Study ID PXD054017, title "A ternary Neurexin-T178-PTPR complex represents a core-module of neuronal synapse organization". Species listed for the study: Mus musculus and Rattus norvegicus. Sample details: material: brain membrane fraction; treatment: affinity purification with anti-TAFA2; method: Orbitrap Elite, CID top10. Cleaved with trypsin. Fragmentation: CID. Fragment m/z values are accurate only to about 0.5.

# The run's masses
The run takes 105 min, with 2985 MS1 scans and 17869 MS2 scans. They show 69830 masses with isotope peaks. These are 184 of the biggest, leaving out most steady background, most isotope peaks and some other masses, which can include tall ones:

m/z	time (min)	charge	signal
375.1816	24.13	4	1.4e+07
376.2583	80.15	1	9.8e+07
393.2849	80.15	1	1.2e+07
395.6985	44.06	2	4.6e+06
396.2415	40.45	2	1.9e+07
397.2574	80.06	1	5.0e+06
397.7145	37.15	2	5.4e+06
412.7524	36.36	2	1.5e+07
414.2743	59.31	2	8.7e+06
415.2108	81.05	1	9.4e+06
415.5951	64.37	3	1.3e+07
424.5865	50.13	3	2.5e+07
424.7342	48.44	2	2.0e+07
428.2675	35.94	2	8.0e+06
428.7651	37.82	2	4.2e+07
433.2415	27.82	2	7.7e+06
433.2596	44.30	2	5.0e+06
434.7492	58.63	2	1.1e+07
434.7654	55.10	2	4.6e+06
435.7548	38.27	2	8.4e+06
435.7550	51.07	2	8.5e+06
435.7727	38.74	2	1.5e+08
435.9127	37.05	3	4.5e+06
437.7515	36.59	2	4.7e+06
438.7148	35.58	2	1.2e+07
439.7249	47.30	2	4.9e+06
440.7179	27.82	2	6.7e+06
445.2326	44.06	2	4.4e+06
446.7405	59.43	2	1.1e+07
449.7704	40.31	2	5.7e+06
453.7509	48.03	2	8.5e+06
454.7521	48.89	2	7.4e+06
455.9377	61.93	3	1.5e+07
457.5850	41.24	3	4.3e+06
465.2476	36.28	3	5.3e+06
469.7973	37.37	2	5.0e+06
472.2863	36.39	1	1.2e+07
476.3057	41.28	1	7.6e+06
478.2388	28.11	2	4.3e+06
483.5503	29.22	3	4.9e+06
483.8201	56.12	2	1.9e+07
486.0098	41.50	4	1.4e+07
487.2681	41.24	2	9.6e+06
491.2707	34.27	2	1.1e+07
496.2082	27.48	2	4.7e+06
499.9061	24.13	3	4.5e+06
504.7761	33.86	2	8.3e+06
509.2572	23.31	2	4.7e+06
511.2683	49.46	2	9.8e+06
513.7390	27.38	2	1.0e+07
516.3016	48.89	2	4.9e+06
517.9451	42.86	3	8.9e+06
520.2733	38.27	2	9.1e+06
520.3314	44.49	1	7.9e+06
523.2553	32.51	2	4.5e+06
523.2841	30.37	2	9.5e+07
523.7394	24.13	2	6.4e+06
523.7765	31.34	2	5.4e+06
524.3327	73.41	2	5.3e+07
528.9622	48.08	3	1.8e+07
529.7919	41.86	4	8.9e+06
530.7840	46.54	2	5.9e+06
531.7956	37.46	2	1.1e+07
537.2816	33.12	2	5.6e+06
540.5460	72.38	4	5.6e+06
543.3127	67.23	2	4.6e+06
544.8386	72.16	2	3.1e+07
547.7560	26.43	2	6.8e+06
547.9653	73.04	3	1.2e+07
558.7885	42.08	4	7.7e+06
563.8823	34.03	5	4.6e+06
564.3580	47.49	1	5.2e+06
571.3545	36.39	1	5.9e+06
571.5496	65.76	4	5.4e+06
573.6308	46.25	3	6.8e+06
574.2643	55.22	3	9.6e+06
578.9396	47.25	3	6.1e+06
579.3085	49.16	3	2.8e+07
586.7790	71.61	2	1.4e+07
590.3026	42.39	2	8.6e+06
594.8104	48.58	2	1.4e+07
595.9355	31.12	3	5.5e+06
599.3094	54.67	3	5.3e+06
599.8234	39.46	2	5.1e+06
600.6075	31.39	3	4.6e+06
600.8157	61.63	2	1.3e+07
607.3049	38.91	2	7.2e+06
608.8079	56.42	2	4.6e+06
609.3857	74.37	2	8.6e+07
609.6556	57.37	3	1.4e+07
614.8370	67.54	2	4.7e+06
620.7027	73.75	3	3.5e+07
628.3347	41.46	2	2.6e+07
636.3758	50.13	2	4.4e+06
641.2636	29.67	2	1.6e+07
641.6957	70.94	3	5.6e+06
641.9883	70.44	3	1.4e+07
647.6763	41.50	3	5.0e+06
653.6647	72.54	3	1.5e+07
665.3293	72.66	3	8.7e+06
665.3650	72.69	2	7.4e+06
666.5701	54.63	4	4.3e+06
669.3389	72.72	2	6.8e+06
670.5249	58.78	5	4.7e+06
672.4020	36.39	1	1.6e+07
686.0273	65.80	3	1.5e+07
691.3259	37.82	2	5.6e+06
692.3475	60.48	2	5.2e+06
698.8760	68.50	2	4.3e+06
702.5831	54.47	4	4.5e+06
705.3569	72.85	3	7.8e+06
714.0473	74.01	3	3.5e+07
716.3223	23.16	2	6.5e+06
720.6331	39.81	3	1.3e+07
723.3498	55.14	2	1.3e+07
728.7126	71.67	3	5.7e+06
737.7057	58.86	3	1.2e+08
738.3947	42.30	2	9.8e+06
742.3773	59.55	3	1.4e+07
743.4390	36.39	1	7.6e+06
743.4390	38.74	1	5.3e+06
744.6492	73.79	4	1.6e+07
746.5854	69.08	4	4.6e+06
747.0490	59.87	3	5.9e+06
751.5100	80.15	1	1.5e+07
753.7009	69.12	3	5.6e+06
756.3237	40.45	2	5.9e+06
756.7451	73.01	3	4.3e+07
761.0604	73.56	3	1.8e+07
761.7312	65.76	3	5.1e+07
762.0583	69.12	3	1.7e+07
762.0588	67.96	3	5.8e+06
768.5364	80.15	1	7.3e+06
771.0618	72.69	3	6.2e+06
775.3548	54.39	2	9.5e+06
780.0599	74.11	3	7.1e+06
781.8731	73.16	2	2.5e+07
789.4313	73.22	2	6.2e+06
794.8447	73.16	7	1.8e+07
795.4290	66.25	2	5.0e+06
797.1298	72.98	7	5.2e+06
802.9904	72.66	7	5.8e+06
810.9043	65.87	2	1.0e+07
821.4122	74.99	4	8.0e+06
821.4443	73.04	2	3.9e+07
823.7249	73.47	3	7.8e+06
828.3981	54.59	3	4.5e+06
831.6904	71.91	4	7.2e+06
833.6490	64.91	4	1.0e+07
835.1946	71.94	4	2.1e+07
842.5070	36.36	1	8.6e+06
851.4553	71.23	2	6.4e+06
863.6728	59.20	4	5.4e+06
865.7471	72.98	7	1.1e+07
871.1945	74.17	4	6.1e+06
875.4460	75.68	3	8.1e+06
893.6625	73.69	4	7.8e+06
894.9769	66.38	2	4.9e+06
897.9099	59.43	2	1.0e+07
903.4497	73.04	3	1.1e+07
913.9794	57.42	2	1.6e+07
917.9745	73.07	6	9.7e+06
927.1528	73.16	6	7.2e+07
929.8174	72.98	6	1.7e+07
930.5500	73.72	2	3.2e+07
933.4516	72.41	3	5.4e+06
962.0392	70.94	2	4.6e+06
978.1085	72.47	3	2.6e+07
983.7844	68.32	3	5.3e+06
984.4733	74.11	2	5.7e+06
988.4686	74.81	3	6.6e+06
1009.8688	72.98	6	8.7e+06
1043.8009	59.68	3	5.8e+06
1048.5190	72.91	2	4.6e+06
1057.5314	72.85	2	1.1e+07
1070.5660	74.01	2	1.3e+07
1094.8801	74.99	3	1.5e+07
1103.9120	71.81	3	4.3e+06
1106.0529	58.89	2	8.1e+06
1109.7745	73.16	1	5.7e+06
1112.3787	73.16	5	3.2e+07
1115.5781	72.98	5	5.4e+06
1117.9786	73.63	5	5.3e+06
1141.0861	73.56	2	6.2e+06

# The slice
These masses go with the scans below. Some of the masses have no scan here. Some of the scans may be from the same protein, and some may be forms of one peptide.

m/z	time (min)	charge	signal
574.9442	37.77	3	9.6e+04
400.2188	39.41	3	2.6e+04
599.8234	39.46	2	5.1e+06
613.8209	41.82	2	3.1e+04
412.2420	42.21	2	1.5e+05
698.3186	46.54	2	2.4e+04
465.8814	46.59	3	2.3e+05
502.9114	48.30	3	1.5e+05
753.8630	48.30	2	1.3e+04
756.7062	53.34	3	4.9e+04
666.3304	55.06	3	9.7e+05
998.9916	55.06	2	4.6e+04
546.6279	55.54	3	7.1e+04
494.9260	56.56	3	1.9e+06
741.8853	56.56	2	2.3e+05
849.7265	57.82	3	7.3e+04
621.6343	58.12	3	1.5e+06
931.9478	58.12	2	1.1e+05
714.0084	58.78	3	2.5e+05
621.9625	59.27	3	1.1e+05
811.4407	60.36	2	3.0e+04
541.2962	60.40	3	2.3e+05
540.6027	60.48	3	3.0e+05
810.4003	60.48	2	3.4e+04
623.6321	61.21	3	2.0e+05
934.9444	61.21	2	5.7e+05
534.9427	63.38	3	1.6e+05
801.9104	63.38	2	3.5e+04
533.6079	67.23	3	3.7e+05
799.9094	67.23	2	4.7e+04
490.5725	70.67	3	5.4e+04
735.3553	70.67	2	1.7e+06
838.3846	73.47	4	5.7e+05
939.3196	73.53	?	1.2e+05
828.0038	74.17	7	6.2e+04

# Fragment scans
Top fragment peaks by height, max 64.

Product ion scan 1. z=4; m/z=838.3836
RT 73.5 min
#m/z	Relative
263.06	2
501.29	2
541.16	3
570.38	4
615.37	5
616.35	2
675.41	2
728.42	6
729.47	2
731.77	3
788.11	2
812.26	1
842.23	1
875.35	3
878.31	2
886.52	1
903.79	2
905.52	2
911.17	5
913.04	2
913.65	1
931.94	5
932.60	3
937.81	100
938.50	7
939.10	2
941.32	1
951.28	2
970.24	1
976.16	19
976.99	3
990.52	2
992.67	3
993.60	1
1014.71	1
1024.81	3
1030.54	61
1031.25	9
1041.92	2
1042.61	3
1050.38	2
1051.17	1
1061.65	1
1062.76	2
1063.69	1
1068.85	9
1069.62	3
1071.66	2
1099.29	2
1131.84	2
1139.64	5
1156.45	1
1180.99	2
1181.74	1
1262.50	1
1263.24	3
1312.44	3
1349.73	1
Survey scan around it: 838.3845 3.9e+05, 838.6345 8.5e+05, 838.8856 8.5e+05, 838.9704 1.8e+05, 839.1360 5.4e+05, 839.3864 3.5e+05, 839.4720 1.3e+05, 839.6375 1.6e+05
Ions assigned: 541.16 = b4; 615.37 = y4; 616.35 = y4+i; 728.42 = y5; 729.47 = y5+i; 937.81 = y23(3+); 976.16 = y24(3+); 990.52 = y7; 1030.54 = y25(3+); 1068.85 = y26(3+)
Possible identities: {"FDYDPGTDEFFFDRHPGVFAYVLNYYR": "99%"}

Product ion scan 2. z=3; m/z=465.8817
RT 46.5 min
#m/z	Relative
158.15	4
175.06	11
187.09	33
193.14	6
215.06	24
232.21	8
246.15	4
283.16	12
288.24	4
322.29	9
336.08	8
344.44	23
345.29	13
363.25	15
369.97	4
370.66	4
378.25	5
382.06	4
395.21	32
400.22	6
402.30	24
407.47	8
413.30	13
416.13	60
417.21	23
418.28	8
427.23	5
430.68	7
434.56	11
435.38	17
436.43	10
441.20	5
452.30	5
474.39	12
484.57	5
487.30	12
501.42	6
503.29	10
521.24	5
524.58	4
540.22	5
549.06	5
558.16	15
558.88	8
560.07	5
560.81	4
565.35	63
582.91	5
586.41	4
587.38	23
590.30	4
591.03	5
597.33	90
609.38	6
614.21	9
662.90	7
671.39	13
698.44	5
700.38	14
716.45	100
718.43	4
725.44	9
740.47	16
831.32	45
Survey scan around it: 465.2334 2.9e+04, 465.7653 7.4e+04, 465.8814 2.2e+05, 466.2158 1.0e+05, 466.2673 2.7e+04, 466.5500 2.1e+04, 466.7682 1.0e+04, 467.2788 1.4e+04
Ions assigned: 175.06 = y1 or a2; 232.21 = y2; 283.16 = y5(2+); 336.08 = b6(2+); 363.25 = y6(2+); 395.21 = y3; 416.13 = b7(2+); 427.23 = b4; 452.30 = y4; 501.42 = b9(2+); 540.22 = b5-H2O; 558.16 = b5; 565.35 = y5; 582.91 = b10(2+); 597.33 = y10(2+); 662.90 = y11(2+); 671.39 = b6; 725.44 = y6; 831.32 = b7
Possible identities: {"AMSHMLC[+57.0215]IGYGR": "99%"}

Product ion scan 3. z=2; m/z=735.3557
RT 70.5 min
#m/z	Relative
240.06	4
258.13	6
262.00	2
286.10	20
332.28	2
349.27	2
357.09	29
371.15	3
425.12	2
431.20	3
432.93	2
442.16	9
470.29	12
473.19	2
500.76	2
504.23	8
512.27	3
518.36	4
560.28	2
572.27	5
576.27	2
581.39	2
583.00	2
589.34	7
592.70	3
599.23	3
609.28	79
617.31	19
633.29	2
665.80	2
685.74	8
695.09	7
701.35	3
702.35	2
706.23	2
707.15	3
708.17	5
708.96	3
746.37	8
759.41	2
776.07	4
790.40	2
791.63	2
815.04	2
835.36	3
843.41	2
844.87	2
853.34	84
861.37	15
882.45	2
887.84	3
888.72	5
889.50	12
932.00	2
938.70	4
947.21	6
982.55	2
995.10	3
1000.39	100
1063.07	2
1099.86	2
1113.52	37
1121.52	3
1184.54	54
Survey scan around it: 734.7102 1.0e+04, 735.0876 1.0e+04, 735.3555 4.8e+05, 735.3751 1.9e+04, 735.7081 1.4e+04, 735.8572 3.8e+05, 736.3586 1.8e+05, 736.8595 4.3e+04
Ions assigned: 258.13 = a2; 262.00 = y2; 286.10 = b2; 349.27 = y3; 357.09 = b3; 442.16 = a4; 470.29 = b4; 512.27 = y4; 589.34 = a5; 599.23 = b5-H2O; 609.28 = y5; 617.31 = b5; 685.74 = y11(2+); 706.23 = y6-H2O; 746.37 = b6; 835.36 = y7-H2O; 843.41 = b7-H2O; 853.34 = y7; 861.37 = b7; 1000.39 = y8; 1113.52 = y9; 1121.52 = b9; 1184.54 = y10
Possible identities: {"VWALFEDPYSSR": "99%"}

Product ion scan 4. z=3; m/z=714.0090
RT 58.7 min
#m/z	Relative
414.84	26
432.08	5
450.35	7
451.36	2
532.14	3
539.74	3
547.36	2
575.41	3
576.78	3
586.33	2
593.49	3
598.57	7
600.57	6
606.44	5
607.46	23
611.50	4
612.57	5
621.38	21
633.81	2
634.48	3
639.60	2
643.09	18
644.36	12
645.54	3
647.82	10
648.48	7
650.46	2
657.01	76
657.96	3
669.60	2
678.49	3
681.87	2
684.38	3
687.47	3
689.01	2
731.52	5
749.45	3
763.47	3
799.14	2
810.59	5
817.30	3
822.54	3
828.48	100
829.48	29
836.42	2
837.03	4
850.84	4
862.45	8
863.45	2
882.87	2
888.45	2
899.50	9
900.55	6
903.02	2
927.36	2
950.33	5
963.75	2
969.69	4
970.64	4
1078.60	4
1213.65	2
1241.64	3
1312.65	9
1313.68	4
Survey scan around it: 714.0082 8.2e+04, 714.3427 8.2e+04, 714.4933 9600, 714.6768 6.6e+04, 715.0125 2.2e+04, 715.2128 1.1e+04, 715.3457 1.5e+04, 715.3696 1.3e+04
Ions assigned: 414.84 = y8(2+); 450.35 = y9(2+); 539.74 = b9(2+); 547.36 = y5; 621.38 = b10(2+); 644.36 = y6; 645.54 = y6+i; 647.82 = b11-H2O(2+); 657.01 = b11(2+); 731.52 = y7; 763.47 = b6; 828.48 = y8; 829.48 = y8+i; 862.45 = b7; 863.45 = b7+i; 899.50 = y9 or y16(2+); 1078.60 = b9; 1241.64 = b10; 1312.65 = b11; 1313.68 = b11+i
Possible identities: {"DRAC[+57.0215]FLVTDYAPSPDGSIR": "99%"}

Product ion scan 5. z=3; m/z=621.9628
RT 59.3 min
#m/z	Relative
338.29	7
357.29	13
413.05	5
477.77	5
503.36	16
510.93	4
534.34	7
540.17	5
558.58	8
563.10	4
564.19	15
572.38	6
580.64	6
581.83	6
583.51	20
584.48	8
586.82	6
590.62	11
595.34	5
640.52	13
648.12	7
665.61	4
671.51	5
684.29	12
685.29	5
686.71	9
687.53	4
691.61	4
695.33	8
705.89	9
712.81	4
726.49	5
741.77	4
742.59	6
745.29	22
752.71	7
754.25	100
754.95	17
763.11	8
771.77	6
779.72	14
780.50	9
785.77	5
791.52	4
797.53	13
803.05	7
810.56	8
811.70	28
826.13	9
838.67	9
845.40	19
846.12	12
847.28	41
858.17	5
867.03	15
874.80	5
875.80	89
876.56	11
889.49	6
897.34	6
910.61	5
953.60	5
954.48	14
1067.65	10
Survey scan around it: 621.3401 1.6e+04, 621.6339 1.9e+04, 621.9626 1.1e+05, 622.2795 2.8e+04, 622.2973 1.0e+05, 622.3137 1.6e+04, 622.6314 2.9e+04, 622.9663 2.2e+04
Ions assigned: 357.29 = b4; 477.77 = y8(2+); 503.36 = y13(3+); 534.34 = y9(2+); 684.29 = b7; 685.29 = b7+i; 695.33 = y5 or b14-H2O(2+); 705.89 = y12(2+); 754.25 = y13(2+); 797.53 = b8; 810.56 = y6; 838.67 = y15-H2O(2+); 847.28 = y15(2+); 867.03 = y16-H2O(2+); 875.80 = y16(2+); 910.61 = b9; 954.48 = y8; 1067.65 = y9
Possible identities: {"IGADPDDILGSN[+0.9840]HTYFK": "98%"}

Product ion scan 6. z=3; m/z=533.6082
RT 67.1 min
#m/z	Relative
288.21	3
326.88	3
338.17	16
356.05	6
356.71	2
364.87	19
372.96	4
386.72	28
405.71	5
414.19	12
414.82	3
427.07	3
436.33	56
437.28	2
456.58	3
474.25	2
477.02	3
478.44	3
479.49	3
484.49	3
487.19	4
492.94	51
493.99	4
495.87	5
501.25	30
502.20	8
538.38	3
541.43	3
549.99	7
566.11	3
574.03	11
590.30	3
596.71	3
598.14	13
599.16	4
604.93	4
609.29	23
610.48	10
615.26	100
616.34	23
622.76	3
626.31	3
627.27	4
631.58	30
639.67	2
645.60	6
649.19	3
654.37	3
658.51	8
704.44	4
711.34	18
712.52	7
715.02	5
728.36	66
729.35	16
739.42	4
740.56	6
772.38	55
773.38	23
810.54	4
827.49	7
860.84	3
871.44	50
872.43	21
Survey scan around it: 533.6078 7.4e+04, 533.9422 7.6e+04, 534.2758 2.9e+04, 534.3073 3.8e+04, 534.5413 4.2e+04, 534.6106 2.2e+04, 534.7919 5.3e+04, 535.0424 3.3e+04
Ions assigned: 338.17 = y2; 364.87 = y5(2+); 386.72 = b7(2+); 414.19 = y6(2+); 436.33 = b8(2+); 492.94 = b9(2+); 495.87 = y7(2+); 501.25 = y3; 502.20 = y3+i; 604.93 = y9(2+); 609.29 = b6; 610.48 = b6+i; 615.26 = y4; 616.34 = y4+i; 631.58 = b11(2+); 654.37 = y10(2+); 711.34 = y5-NH3; 712.52 = y5-NH3+i; 728.36 = y5; 729.35 = y5+i; 772.38 = b7; 773.38 = b7+i; 827.49 = y6; 871.44 = b8; 872.43 = b8+i
Possible identities: {"HPGVFAYVLNYYR": "99%"}

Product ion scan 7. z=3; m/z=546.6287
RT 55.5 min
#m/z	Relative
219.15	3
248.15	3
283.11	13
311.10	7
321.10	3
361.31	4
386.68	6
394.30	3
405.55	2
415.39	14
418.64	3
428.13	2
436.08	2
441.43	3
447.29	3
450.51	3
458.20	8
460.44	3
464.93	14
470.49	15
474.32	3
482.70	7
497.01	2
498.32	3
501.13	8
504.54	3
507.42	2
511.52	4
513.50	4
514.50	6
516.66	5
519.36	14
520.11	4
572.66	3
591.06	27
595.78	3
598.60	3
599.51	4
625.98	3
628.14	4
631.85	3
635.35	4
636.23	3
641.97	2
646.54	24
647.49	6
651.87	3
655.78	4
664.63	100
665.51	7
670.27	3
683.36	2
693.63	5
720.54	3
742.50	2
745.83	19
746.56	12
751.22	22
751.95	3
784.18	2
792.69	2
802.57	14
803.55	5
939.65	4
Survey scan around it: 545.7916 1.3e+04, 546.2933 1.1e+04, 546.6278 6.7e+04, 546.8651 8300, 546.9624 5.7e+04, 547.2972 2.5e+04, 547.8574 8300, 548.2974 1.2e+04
Ions assigned: 248.15 = y2; 283.11 = a2; 311.10 = b2; 361.31 = y3; 458.20 = b3; 460.44 = y4; 470.49 = y9(2+); 591.06 = y11(2+); 646.54 = y6; 647.49 = y6+i; 664.63 = y12(2+); 745.83 = y13(2+) or y7; 802.57 = y8; 803.55 = y8+i; 939.65 = y9
Possible identities: {"M[+15.9949]YFIQHGVVSVLTK": "99%"}

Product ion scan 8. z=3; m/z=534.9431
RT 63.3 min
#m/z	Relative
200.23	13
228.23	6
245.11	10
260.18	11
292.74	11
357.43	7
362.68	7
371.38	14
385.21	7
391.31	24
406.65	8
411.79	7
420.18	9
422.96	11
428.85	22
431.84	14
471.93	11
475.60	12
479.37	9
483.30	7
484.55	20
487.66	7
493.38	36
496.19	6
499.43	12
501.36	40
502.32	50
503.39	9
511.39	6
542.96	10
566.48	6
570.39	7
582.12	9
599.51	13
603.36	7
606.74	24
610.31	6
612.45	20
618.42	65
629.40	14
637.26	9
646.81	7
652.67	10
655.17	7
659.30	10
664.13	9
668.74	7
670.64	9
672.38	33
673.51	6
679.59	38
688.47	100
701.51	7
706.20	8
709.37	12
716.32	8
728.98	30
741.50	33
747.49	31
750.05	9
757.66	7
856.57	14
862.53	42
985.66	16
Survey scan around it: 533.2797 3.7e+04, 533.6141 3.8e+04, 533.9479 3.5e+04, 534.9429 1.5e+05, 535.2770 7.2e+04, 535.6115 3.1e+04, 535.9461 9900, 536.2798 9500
Ions assigned: 200.23 = a2; 228.23 = b2; 260.18 = y2 or y4(2+); 371.38 = b6(2+); 391.31 = y3; 422.96 = y7-H2O(2+); 428.85 = b7(2+); 431.84 = y7(2+); 484.55 = b8-H2O(2+); 493.38 = b8(2+); 496.19 = y8(2+); 499.43 = b4; 501.36 = y4-H2O; 502.32 = y4-NH3; 503.39 = y4-NH3+i; 542.96 = b9(2+); 606.74 = b10(2+); 610.31 = y10(2+); 612.45 = b5; 618.42 = y5; 672.38 = b11(2+); 679.59 = y11-H2O(2+); 688.47 = y11(2+); 728.98 = b12(2+); 741.50 = b6; 747.49 = y6; 856.57 = b7; 862.53 = y7; 985.66 = b8
Possible identities: {"NIRDLEDEVQMLK": "99%"}

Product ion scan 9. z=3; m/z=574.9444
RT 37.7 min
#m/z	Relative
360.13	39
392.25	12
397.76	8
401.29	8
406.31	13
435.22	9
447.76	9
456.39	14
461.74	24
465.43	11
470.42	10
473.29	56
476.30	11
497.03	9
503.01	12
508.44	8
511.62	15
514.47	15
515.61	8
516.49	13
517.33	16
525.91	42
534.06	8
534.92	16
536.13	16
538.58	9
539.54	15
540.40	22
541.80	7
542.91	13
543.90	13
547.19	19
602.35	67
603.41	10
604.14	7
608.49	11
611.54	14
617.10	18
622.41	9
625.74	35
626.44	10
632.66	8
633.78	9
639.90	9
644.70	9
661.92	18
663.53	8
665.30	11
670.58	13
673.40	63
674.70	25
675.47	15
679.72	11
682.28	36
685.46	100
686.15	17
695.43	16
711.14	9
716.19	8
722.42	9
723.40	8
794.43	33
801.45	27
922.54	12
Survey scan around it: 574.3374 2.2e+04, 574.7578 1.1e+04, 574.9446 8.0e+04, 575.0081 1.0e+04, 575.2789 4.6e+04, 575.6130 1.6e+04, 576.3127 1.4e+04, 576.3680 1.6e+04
Ions assigned: 360.13 = y3; 397.76 = b6(2+); 401.29 = y7(2+); 435.22 = b3; 461.74 = b7(2+); 465.43 = y8(2+); 473.29 = y4; 525.91 = b8(2+); 547.19 = b4-NH3; 602.35 = y5; 603.41 = y5+i; 625.74 = b10(2+); 673.40 = y6; 682.28 = b11(2+); 711.14 = b12(2+); 794.43 = b6; 801.45 = y7
Possible identities: {"YDREMVQQAELGQR": "99%"}

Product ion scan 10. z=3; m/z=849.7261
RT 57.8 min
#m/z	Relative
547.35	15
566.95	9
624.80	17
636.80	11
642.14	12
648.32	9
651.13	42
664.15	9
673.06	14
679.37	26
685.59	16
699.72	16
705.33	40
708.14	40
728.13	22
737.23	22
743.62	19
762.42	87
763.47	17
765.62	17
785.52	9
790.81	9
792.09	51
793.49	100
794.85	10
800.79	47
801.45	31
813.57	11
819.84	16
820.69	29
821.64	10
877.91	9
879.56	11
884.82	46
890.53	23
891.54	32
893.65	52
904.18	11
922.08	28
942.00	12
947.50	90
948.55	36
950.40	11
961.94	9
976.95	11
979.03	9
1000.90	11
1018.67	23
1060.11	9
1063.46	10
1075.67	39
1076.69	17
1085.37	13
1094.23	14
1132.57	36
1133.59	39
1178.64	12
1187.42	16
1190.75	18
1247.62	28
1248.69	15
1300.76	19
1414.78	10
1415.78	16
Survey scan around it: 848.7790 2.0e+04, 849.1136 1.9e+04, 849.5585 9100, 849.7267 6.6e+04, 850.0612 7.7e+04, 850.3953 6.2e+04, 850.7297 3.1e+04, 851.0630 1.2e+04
Ions assigned: 547.35 = y3; 566.95 = y12(2+); 648.32 = y4; 651.13 = y14(2+); 673.06 = b14(2+); 679.37 = y15(2+); 705.33 = y5; 708.14 = y16(2+); 737.23 = b16(2+); 743.62 = y17(2+); 762.42 = y6; 763.47 = y6+i; 765.62 = b17(2+); 800.79 = y19(2+) or b18(2+); 890.53 = y8; 891.54 = b7; 893.65 = b21(2+); 922.08 = y22(2+) or b22(2+); 947.50 = y9; 1018.67 = y10; 1075.67 = y11; 1076.69 = y11+i; 1094.23 = b25(2+); 1132.57 = y12; 1133.59 = b11; 1190.75 = b12; 1247.62 = b13; 1248.69 = b13+i; 1300.76 = y14; 1414.78 = y16; 1415.78 = b15
Possible identities: {"RLC[+57.0215]FQDAGGGAGGPAGGAGGAGGTWWR": "99%"}

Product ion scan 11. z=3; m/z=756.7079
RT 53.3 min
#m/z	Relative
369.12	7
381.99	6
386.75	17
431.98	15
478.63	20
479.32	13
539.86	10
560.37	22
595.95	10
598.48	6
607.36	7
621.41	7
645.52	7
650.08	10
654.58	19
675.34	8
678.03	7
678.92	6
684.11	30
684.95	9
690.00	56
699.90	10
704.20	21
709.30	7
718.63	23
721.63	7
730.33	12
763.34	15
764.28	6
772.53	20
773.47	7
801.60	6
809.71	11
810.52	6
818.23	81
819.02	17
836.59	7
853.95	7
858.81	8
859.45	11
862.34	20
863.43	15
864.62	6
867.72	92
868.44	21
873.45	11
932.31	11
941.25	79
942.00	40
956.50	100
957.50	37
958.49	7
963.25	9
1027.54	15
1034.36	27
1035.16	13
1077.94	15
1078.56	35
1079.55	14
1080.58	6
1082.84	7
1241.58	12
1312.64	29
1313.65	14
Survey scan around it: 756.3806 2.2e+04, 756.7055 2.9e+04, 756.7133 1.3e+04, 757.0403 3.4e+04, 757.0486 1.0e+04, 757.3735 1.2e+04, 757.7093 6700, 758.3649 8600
Relative to scan 4, the neutral mass is about 128.10 Da heavier. Recurring here: scan 4's b6, b7, b9, b9(2+), b10, b10(2+) and b11. Moved by the same mass: that scan's y5 to 675.34 (y6 here), y6 to 772.53 (y7 here), y7 to 859.45 (y8 here), y8 to 956.50 (y9 here).
Ions assigned: 386.75 = y7(2+); 431.98 = b7(2+); 539.86 = b9(2+); 560.37 = y5; 595.95 = y11(2+); 621.41 = b10(2+); 675.34 = y6; 704.20 = y13(2+); 718.63 = y19(3+); 763.34 = b6; 764.28 = b6+i; 772.53 = y7; 773.47 = y7+i; 859.45 = y8; 862.34 = b7; 956.50 = y9; 957.50 = y9+i; 1027.54 = y10; 1078.56 = b9; 1079.55 = b9+i; 1241.58 = b10; 1312.64 = b11; 1313.65 = b11+i
Possible identities: {"DRAC[+57.0215]FLVTDYAPSPDGSIRK": "99%"}

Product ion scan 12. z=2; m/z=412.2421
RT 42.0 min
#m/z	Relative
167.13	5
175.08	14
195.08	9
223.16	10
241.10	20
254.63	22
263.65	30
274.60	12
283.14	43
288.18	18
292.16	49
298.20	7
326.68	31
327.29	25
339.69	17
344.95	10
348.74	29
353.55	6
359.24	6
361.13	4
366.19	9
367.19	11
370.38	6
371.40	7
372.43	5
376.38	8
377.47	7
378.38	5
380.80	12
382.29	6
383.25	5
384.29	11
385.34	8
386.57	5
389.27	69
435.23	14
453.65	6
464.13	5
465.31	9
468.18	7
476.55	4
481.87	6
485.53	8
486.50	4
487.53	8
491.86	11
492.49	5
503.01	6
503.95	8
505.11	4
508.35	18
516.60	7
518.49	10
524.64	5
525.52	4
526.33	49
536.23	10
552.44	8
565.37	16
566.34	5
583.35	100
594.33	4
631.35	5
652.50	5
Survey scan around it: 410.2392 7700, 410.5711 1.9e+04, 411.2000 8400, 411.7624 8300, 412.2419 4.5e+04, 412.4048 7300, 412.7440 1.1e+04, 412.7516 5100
Ions assigned: 175.08 = y1; 223.16 = b2-H2O; 241.10 = b2; 263.65 = y4(2+); 288.18 = y2; 292.16 = y5(2+); 298.20 = b3; 348.74 = y6(2+); 389.27 = y3; 435.23 = b4; 526.33 = y4; 536.23 = b5; 583.35 = y5; 631.35 = b6-H2O
Possible identities: {"[+27.9949]-VLGHTLR": "90%"}

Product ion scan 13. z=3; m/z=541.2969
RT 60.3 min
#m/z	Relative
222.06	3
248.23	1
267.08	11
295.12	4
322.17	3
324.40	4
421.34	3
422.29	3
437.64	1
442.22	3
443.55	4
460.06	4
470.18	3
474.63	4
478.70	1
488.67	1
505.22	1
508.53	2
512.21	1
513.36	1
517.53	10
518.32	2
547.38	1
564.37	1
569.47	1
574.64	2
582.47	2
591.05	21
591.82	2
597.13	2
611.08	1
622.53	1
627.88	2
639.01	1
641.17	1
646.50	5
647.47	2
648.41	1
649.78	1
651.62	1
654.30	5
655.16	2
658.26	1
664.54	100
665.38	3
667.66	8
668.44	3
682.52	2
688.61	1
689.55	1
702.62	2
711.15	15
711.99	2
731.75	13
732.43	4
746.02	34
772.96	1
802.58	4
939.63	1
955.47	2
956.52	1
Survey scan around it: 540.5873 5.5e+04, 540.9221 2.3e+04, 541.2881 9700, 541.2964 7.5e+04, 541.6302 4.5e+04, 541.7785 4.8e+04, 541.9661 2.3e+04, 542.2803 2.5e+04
Relative to scan 7, this peptide measures about 16.00 Da lighter. Shared peaks include that scan's y6, y8, y11(2+) and y12(2+). Shifted by that mass: scan 7's b2 to 295.12, b3 to 442.22.
Ions assigned: 267.08 = a2; 295.12 = b2; 442.22 = b3; 591.05 = y11(2+); 646.50 = y6; 647.47 = y6+i; 664.54 = y12(2+); 746.02 = y13(2+); 802.58 = y8
Possible identities: {"MYFIQHGVVSVLTK": "99%"}

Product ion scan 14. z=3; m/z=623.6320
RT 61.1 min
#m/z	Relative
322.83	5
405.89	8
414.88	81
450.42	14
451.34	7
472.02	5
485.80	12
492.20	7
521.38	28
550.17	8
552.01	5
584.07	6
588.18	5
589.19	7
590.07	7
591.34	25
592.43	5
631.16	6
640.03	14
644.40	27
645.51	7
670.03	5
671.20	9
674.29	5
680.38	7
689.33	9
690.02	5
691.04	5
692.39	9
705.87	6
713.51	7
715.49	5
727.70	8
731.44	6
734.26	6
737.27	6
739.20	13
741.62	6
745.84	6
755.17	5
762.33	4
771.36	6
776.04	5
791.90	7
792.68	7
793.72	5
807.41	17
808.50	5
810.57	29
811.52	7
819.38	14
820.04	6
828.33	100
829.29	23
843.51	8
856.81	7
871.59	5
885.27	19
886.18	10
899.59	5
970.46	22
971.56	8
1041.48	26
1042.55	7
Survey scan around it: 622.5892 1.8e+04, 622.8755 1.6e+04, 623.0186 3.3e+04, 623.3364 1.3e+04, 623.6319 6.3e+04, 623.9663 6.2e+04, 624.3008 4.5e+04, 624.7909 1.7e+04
Relative to scan 4, the neutral mass is about 271.13 Da lighter. The peaks in common include that scan's y6, y7, y8, y8(2+) and y9(2+). Shifted by that mass, divided by the ion's charge: that scan's b6 to 492.20 (b4 here), b7 to 591.34 (b5 here), b9 to 807.41 (b7 here), b10 to 970.46 (b8 here), b10(2+) to 485.80 (b8(2+) here).
Ions assigned: 405.89 = y8-H2O(2+); 414.88 = y8(2+); 450.42 = y9(2+); 485.80 = b8(2+); 492.20 = b4; 521.38 = b9(2+); 591.34 = b5; 592.43 = b5+i; 640.03 = y12(2+); 644.40 = y6; 645.51 = y6+i; 689.33 = y13(2+); 692.39 = b6; 731.44 = y7; 807.41 = b7; 808.50 = b7+i; 810.57 = y15-H2O(2+); 819.38 = y15(2+); 828.33 = y8; 829.29 = y8+i; 970.46 = b8; 971.56 = b8+i; 1041.48 = b9; 1042.55 = b9+i
Possible identities: {"AC[+57.0215]FLVTDYAPSPDGSIR": "99%"}

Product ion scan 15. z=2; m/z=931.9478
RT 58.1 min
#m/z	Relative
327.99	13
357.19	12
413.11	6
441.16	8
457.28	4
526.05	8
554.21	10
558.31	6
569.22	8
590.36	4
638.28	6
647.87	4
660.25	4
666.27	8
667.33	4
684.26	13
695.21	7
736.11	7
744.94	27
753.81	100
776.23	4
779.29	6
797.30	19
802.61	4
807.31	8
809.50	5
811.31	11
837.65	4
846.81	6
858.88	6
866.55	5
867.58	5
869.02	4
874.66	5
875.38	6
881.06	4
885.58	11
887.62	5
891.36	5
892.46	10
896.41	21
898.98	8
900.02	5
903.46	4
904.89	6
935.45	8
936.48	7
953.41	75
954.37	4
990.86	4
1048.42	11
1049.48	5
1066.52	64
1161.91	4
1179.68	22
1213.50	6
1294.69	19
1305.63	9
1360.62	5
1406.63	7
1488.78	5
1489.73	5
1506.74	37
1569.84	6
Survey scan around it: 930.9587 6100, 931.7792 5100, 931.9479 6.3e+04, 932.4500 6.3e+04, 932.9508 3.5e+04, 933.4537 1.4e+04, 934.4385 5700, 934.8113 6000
Relative to scan 5, the neutral mass is about 0.99 Da lighter. The peaks in common include scan 5's b4, b7, b8, y13(2+) and y16(2+).
Ions assigned: 357.19 = b4; 457.28 = y3; 558.31 = y4; 569.22 = b6; 590.36 = y10(2+); 647.87 = y11(2+); 666.27 = b7-H2O; 667.33 = b7-H2O+i; 684.26 = b7; 744.94 = y13-H2O(2+); 753.81 = y13(2+); 779.29 = b8-H2O; 797.30 = b8; 809.50 = y6; 811.31 = y14(2+); 875.38 = y16(2+); 892.46 = b9-H2O; 896.41 = y7; 935.45 = y8-H2O; 953.41 = y8; 954.37 = y8+i; 1048.42 = y9-H2O; 1066.52 = y9; 1179.68 = y10; 1294.69 = y11; 1305.63 = b13; 1406.63 = b14; 1488.78 = y13-H2O; 1489.73 = y13-NH3; 1506.74 = y13; 1569.84 = b15
Possible identities: {"IGADPDDILGSNHTYFK": "99%"}

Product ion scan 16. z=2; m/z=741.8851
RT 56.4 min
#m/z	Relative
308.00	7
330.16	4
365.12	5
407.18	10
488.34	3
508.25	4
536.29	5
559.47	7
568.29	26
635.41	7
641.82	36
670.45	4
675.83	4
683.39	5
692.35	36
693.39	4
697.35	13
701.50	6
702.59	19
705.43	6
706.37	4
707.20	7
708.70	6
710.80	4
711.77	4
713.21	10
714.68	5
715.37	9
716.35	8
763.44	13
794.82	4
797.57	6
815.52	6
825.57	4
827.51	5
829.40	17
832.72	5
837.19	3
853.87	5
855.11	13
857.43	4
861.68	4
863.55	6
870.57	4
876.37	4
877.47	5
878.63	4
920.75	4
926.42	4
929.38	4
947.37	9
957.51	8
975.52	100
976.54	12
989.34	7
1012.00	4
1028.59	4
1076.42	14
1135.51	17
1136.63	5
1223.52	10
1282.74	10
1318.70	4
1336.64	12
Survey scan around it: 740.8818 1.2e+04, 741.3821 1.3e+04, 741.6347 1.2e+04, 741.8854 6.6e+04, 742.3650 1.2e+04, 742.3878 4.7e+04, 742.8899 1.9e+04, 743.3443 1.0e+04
Ions assigned: 330.16 = b3-H2O; 407.18 = y3; 488.34 = y8(2+); 508.25 = b4; 536.29 = y4; 568.29 = y9(2+); 635.41 = y5; 641.82 = y10(2+); 692.35 = y11(2+); 763.44 = y6; 929.38 = b8-H2O; 947.37 = b8; 957.51 = y8-H2O; 975.52 = y8; 976.54 = y8+i; 1076.42 = b9; 1135.51 = y9; 1136.63 = y9+i; 1223.52 = b10; 1282.74 = y10; 1318.70 = b11-H2O; 1336.64 = b11
Possible identities: {"VTFC[+57.0215]PDKVEFLK": "99%"}

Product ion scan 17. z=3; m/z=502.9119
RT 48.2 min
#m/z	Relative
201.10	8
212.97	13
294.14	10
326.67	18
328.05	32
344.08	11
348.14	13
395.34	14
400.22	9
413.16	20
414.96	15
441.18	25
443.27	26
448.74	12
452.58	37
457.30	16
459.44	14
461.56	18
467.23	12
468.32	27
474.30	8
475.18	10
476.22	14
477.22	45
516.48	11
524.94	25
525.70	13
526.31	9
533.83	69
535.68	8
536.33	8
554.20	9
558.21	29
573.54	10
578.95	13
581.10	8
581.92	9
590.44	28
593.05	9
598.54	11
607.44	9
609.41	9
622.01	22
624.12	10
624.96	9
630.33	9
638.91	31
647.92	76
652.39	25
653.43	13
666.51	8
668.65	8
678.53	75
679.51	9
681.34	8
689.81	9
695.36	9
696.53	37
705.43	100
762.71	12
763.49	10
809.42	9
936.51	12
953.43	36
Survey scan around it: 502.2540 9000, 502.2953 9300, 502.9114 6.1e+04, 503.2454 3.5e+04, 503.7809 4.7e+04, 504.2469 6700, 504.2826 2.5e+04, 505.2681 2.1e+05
Relative to scan 15, the neutral mass is about 356.17 Da lighter. The peaks in common include that scan's y3, y4, y6, y8, y10(2+) and y11(2+). Shifted by that mass: that scan's b6 to 212.97 (b2 here), b7 to 328.05 (b3 here), b8 to 441.18 (b4 here).
Ions assigned: 212.97 = b2; 294.14 = y2; 328.05 = b3; 348.14 = y5(2+); 413.16 = a4; 441.18 = b4; 448.74 = y7(2+); 457.30 = y3; 475.18 = b9(2+); 477.22 = y8(2+); 533.83 = y9(2+); 536.33 = b5-H2O; 554.20 = b5; 558.21 = y4; 581.10 = y10-H2O(2+); 590.44 = y10(2+); 607.44 = b11(2+); 638.91 = y11-H2O(2+); 647.92 = y11(2+); 695.36 = y5; 705.43 = y12(2+); 809.42 = y6; 953.43 = y8
Possible identities: {"PDDILGSNHTYFK": "99%"}

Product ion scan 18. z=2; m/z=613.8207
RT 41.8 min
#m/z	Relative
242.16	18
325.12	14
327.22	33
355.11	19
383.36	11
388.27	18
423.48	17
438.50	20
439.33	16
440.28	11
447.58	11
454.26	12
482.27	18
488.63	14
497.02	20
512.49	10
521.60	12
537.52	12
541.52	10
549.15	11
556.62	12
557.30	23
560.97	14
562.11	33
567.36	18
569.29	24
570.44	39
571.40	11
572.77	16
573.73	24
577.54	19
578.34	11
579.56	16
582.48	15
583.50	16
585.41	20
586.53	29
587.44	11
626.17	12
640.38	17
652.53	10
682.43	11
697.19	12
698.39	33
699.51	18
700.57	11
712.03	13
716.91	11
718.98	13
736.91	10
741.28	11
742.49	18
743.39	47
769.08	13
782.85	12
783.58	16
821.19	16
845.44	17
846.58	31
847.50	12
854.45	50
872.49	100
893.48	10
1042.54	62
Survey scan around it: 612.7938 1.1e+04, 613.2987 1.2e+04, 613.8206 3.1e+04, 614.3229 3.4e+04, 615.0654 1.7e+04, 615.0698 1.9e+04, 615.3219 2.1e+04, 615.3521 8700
Ions assigned: 242.16 = b3; 327.22 = a4; 355.11 = b4; 388.27 = y4; 557.30 = y11(2+); 743.39 = y7; 872.49 = y8; 1042.54 = y10
Possible identities: {"LAGLT[+27.9949]EPEAAAR": "70%"}

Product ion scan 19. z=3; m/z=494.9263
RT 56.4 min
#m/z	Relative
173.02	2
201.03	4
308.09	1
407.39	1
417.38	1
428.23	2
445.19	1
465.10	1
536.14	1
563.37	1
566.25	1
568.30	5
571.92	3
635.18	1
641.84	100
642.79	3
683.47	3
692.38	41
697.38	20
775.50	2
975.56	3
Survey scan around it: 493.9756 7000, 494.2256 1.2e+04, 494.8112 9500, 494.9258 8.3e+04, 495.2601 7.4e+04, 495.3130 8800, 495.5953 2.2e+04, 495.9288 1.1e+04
The same neutral mass as scan 16, in a different charge state and at about the same time. The peaks in common include that scan's y8, y9(2+), y10(2+) and y11(2+).
Ions assigned: 201.03 = b2; 568.30 = y9(2+); 641.84 = y10(2+); 683.47 = y11-H2O(2+); 692.38 = y11(2+); 975.56 = y8
Possible identities: {"VTFC[+57.0215]PDKVEFLK": "99%"}

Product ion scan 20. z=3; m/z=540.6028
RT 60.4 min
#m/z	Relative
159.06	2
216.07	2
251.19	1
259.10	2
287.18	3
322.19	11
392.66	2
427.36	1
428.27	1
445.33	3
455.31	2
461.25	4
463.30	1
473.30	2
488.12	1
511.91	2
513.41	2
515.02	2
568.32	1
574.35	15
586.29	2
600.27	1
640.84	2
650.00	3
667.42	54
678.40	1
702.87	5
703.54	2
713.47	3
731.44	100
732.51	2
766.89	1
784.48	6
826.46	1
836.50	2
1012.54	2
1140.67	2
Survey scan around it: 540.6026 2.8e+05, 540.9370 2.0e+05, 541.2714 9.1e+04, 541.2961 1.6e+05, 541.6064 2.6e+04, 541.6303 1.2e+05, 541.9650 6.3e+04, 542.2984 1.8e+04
Ions assigned: 287.18 = b4; 322.19 = y2; 455.31 = b5-H2O; 461.25 = y7(2+); 473.30 = b5; 574.35 = y9(2+); 650.00 = b12(2+); 667.42 = y10(2+); 702.87 = y11(2+); 731.44 = y12(2+); 784.48 = y6; 836.50 = b8
Possible identities: {"SAGAWIIHPYSDFR": "99%"}

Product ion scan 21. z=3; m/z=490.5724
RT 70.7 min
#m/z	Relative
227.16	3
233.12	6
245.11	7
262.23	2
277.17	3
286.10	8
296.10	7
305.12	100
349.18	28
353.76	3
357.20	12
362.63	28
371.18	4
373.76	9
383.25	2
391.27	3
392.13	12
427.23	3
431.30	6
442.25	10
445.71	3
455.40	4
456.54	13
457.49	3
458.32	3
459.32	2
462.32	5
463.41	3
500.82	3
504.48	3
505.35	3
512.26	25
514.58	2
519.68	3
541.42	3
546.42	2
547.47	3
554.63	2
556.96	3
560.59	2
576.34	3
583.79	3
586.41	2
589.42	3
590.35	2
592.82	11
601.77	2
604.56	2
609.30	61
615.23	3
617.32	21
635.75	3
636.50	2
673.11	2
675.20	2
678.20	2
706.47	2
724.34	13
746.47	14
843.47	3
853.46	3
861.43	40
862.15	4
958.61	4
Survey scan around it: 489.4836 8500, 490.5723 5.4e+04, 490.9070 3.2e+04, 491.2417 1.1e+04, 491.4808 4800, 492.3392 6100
The same neutral mass as scan 3, in a different charge state and at about the same time. The peaks in common include scan 3's b5, b6, b7, y2, y3, y4, y5 and y7.
Ions assigned: 245.11 = y2-NH3; 262.23 = y2; 286.10 = b2; 305.12 = y5(2+); 349.18 = y3; 357.20 = b3; 362.63 = y6(2+); 373.76 = b6(2+); 427.23 = y7(2+); 431.30 = b7(2+); 442.25 = a4; 500.82 = y8(2+); 512.26 = y4; 592.82 = y10(2+); 609.30 = y5; 617.32 = b5; 724.34 = y6; 746.47 = b6; 853.46 = y7; 861.43 = b7; 958.61 = b8
Possible identities: {"VWALFEDPYSSR": "99%"}

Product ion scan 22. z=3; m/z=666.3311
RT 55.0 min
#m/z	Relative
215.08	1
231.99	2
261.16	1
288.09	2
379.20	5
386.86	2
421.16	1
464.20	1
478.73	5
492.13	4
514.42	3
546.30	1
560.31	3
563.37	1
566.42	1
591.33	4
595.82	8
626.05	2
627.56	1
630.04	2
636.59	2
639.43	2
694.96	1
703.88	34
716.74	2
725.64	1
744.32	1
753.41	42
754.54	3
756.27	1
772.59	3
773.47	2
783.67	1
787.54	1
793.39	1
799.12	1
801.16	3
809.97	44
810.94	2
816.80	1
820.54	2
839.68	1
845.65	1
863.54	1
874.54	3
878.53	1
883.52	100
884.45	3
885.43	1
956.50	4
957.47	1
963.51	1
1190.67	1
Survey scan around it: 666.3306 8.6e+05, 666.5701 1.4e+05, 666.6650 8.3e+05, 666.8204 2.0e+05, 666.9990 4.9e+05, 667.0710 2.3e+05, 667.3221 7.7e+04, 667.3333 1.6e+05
Against scan 14, this peptide measures about 128.10 Da heavier. Shared peaks include scan 14's b4 and b5. Shifted by that mass, divided by the ion's charge: that scan's y6 to 772.59 (y7 here), y8 to 956.50 (y9 here), y8(2+) to 478.73 (y9(2+) here), y9(2+) to 514.42 (y10(2+) here), y12(2+) to 703.88 (y13(2+) here).
Ions assigned: 231.99 = b2; 379.20 = b3; 478.73 = y9(2+); 492.13 = b4; 514.42 = y10(2+); 560.31 = y5; 591.33 = b5; 595.82 = y11(2+); 703.88 = y13(2+); 753.41 = y14(2+); 772.59 = y7; 773.47 = y7+i; 809.97 = y15(2+); 874.54 = y16-H2O(2+); 883.52 = y16(2+); 956.50 = y9; 957.47 = y9+i
Possible identities: {"AC[+57.0215]FLVTDYAPSPDGSIRK": "99%"}

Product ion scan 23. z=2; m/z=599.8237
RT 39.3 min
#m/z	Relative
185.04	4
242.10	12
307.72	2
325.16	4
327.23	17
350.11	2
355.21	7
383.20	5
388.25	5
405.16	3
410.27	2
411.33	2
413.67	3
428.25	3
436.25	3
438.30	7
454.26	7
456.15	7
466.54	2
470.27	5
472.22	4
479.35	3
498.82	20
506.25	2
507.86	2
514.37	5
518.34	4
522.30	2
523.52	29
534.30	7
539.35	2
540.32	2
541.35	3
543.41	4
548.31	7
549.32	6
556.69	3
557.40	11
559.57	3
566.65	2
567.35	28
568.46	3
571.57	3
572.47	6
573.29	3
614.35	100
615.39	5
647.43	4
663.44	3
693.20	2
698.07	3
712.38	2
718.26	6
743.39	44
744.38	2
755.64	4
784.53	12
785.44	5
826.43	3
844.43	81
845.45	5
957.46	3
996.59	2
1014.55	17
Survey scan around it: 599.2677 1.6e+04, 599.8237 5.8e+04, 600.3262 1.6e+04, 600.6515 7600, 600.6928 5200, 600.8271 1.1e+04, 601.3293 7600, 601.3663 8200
Ions assigned: 242.10 = b3; 307.72 = y6(2+); 327.23 = a4; 355.21 = b4; 388.25 = y4; 428.25 = a5; 438.30 = b5-H2O; 498.82 = y10-H2O(2+); 557.40 = a6; 567.35 = b6-H2O; 568.46 = b6-H2O+i; 614.35 = y6; 615.39 = y6+i; 743.39 = y7; 744.38 = y7+i; 826.43 = y8-H2O; 844.43 = y8; 845.45 = y8+i; 957.46 = y9; 1014.55 = y10
Possible identities: {"LAGLTEPEAAAR": "99%"}

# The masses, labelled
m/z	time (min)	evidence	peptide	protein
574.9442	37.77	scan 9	YDREMVQQAELGQR	Hcn2
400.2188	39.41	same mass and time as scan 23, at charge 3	LAGLTEPEAAAR	Kcnc3
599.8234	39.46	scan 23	LAGLTEPEAAAR	Kcnc3
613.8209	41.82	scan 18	LAGLT[+27.9949]EPEAAAR (uncertain)	Kcnc3, if the peptide is right
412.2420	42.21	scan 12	[+27.9949]-VLGHTLR	Kcnc3 (or a close relative)
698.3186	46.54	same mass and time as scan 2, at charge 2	AMSHMLC[+57.0215]IGYGR	Hcn2 (or a close relative)
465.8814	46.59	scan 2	AMSHMLC[+57.0215]IGYGR	Hcn2 (or a close relative)
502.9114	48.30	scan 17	PDDILGSNHTYFK	Kcnc3
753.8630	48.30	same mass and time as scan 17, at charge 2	PDDILGSNHTYFK	Kcnc3
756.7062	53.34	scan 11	DRAC[+57.0215]FLVTDYAPSPDGSIRK	Kcnc3
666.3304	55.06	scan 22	AC[+57.0215]FLVTDYAPSPDGSIRK	Kcnc3
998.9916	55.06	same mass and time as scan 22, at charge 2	AC[+57.0215]FLVTDYAPSPDGSIRK	Kcnc3
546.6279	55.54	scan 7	M[+15.9949]YFIQHGVVSVLTK	Hcn2 (or a close relative)
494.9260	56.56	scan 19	VTFC[+57.0215]PDKVEFLK	Kcnc3
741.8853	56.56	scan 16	VTFC[+57.0215]PDKVEFLK	Kcnc3
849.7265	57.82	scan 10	RLC[+57.0215]FQDAGGGAGGPAGGAGGAGGTWWR	Kcnc3
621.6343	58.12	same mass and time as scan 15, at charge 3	IGADPDDILGSNHTYFK	Kcnc3
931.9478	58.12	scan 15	IGADPDDILGSNHTYFK	Kcnc3
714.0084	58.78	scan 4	DRAC[+57.0215]FLVTDYAPSPDGSIR	Kcnc3
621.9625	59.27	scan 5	IGADPDDILGSN[+0.9840]HTYFK	Kcnc3
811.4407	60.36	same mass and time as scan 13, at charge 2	MYFIQHGVVSVLTK	Hcn2 (or a close relative)
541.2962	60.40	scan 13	MYFIQHGVVSVLTK	Hcn2 (or a close relative)
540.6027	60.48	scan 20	SAGAWIIHPYSDFR	Hcn2 (or a close relative)
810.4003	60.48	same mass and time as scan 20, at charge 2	SAGAWIIHPYSDFR	Hcn2 (or a close relative)
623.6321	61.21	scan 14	AC[+57.0215]FLVTDYAPSPDGSIR	Kcnc3
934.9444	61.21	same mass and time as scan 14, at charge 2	AC[+57.0215]FLVTDYAPSPDGSIR	Kcnc3
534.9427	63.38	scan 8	NIRDLEDEVQMLK	Erc2
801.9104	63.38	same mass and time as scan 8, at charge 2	NIRDLEDEVQMLK	Erc2
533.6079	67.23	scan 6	HPGVFAYVLNYYR	Kcnc3 (or a close relative)
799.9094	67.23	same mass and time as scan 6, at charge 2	HPGVFAYVLNYYR	Kcnc3 (or a close relative)
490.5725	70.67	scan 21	VWALFEDPYSSR	Kcnc3
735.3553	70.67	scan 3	VWALFEDPYSSR	Kcnc3
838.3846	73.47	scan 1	FDYDPGTDEFFFDRHPGVFAYVLNYYR	Kcnc3
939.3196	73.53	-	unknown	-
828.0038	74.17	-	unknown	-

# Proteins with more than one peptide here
- Scans 1, 3, 4, 5, 6, 10, 11, 12, 14, 15, 16, 17, 19, 21, 22 and 23: 13 peptides of Voltage-gated potassium channel KCNC3 (Kcnc3, Q63959). These scans cover residues 116-154, 245-271, 277-288, 368-379, 437-443, 473-489 and 705-724 of its 769 residues. 2 of the peptides could also come from a close relative. Scan 18 may belong here too.
- Scans 2, 7, 9, 13 and 20: 4 peptides of Potassium/sodium hyperpolarization-activated cyclic nucleotide-gated channel 2 (Hcn2, O88703). These scans cover residues 171-184, 394-405, 554-567 and 670-683 of its 863 residues. 3 of the peptides could also come from a close relative.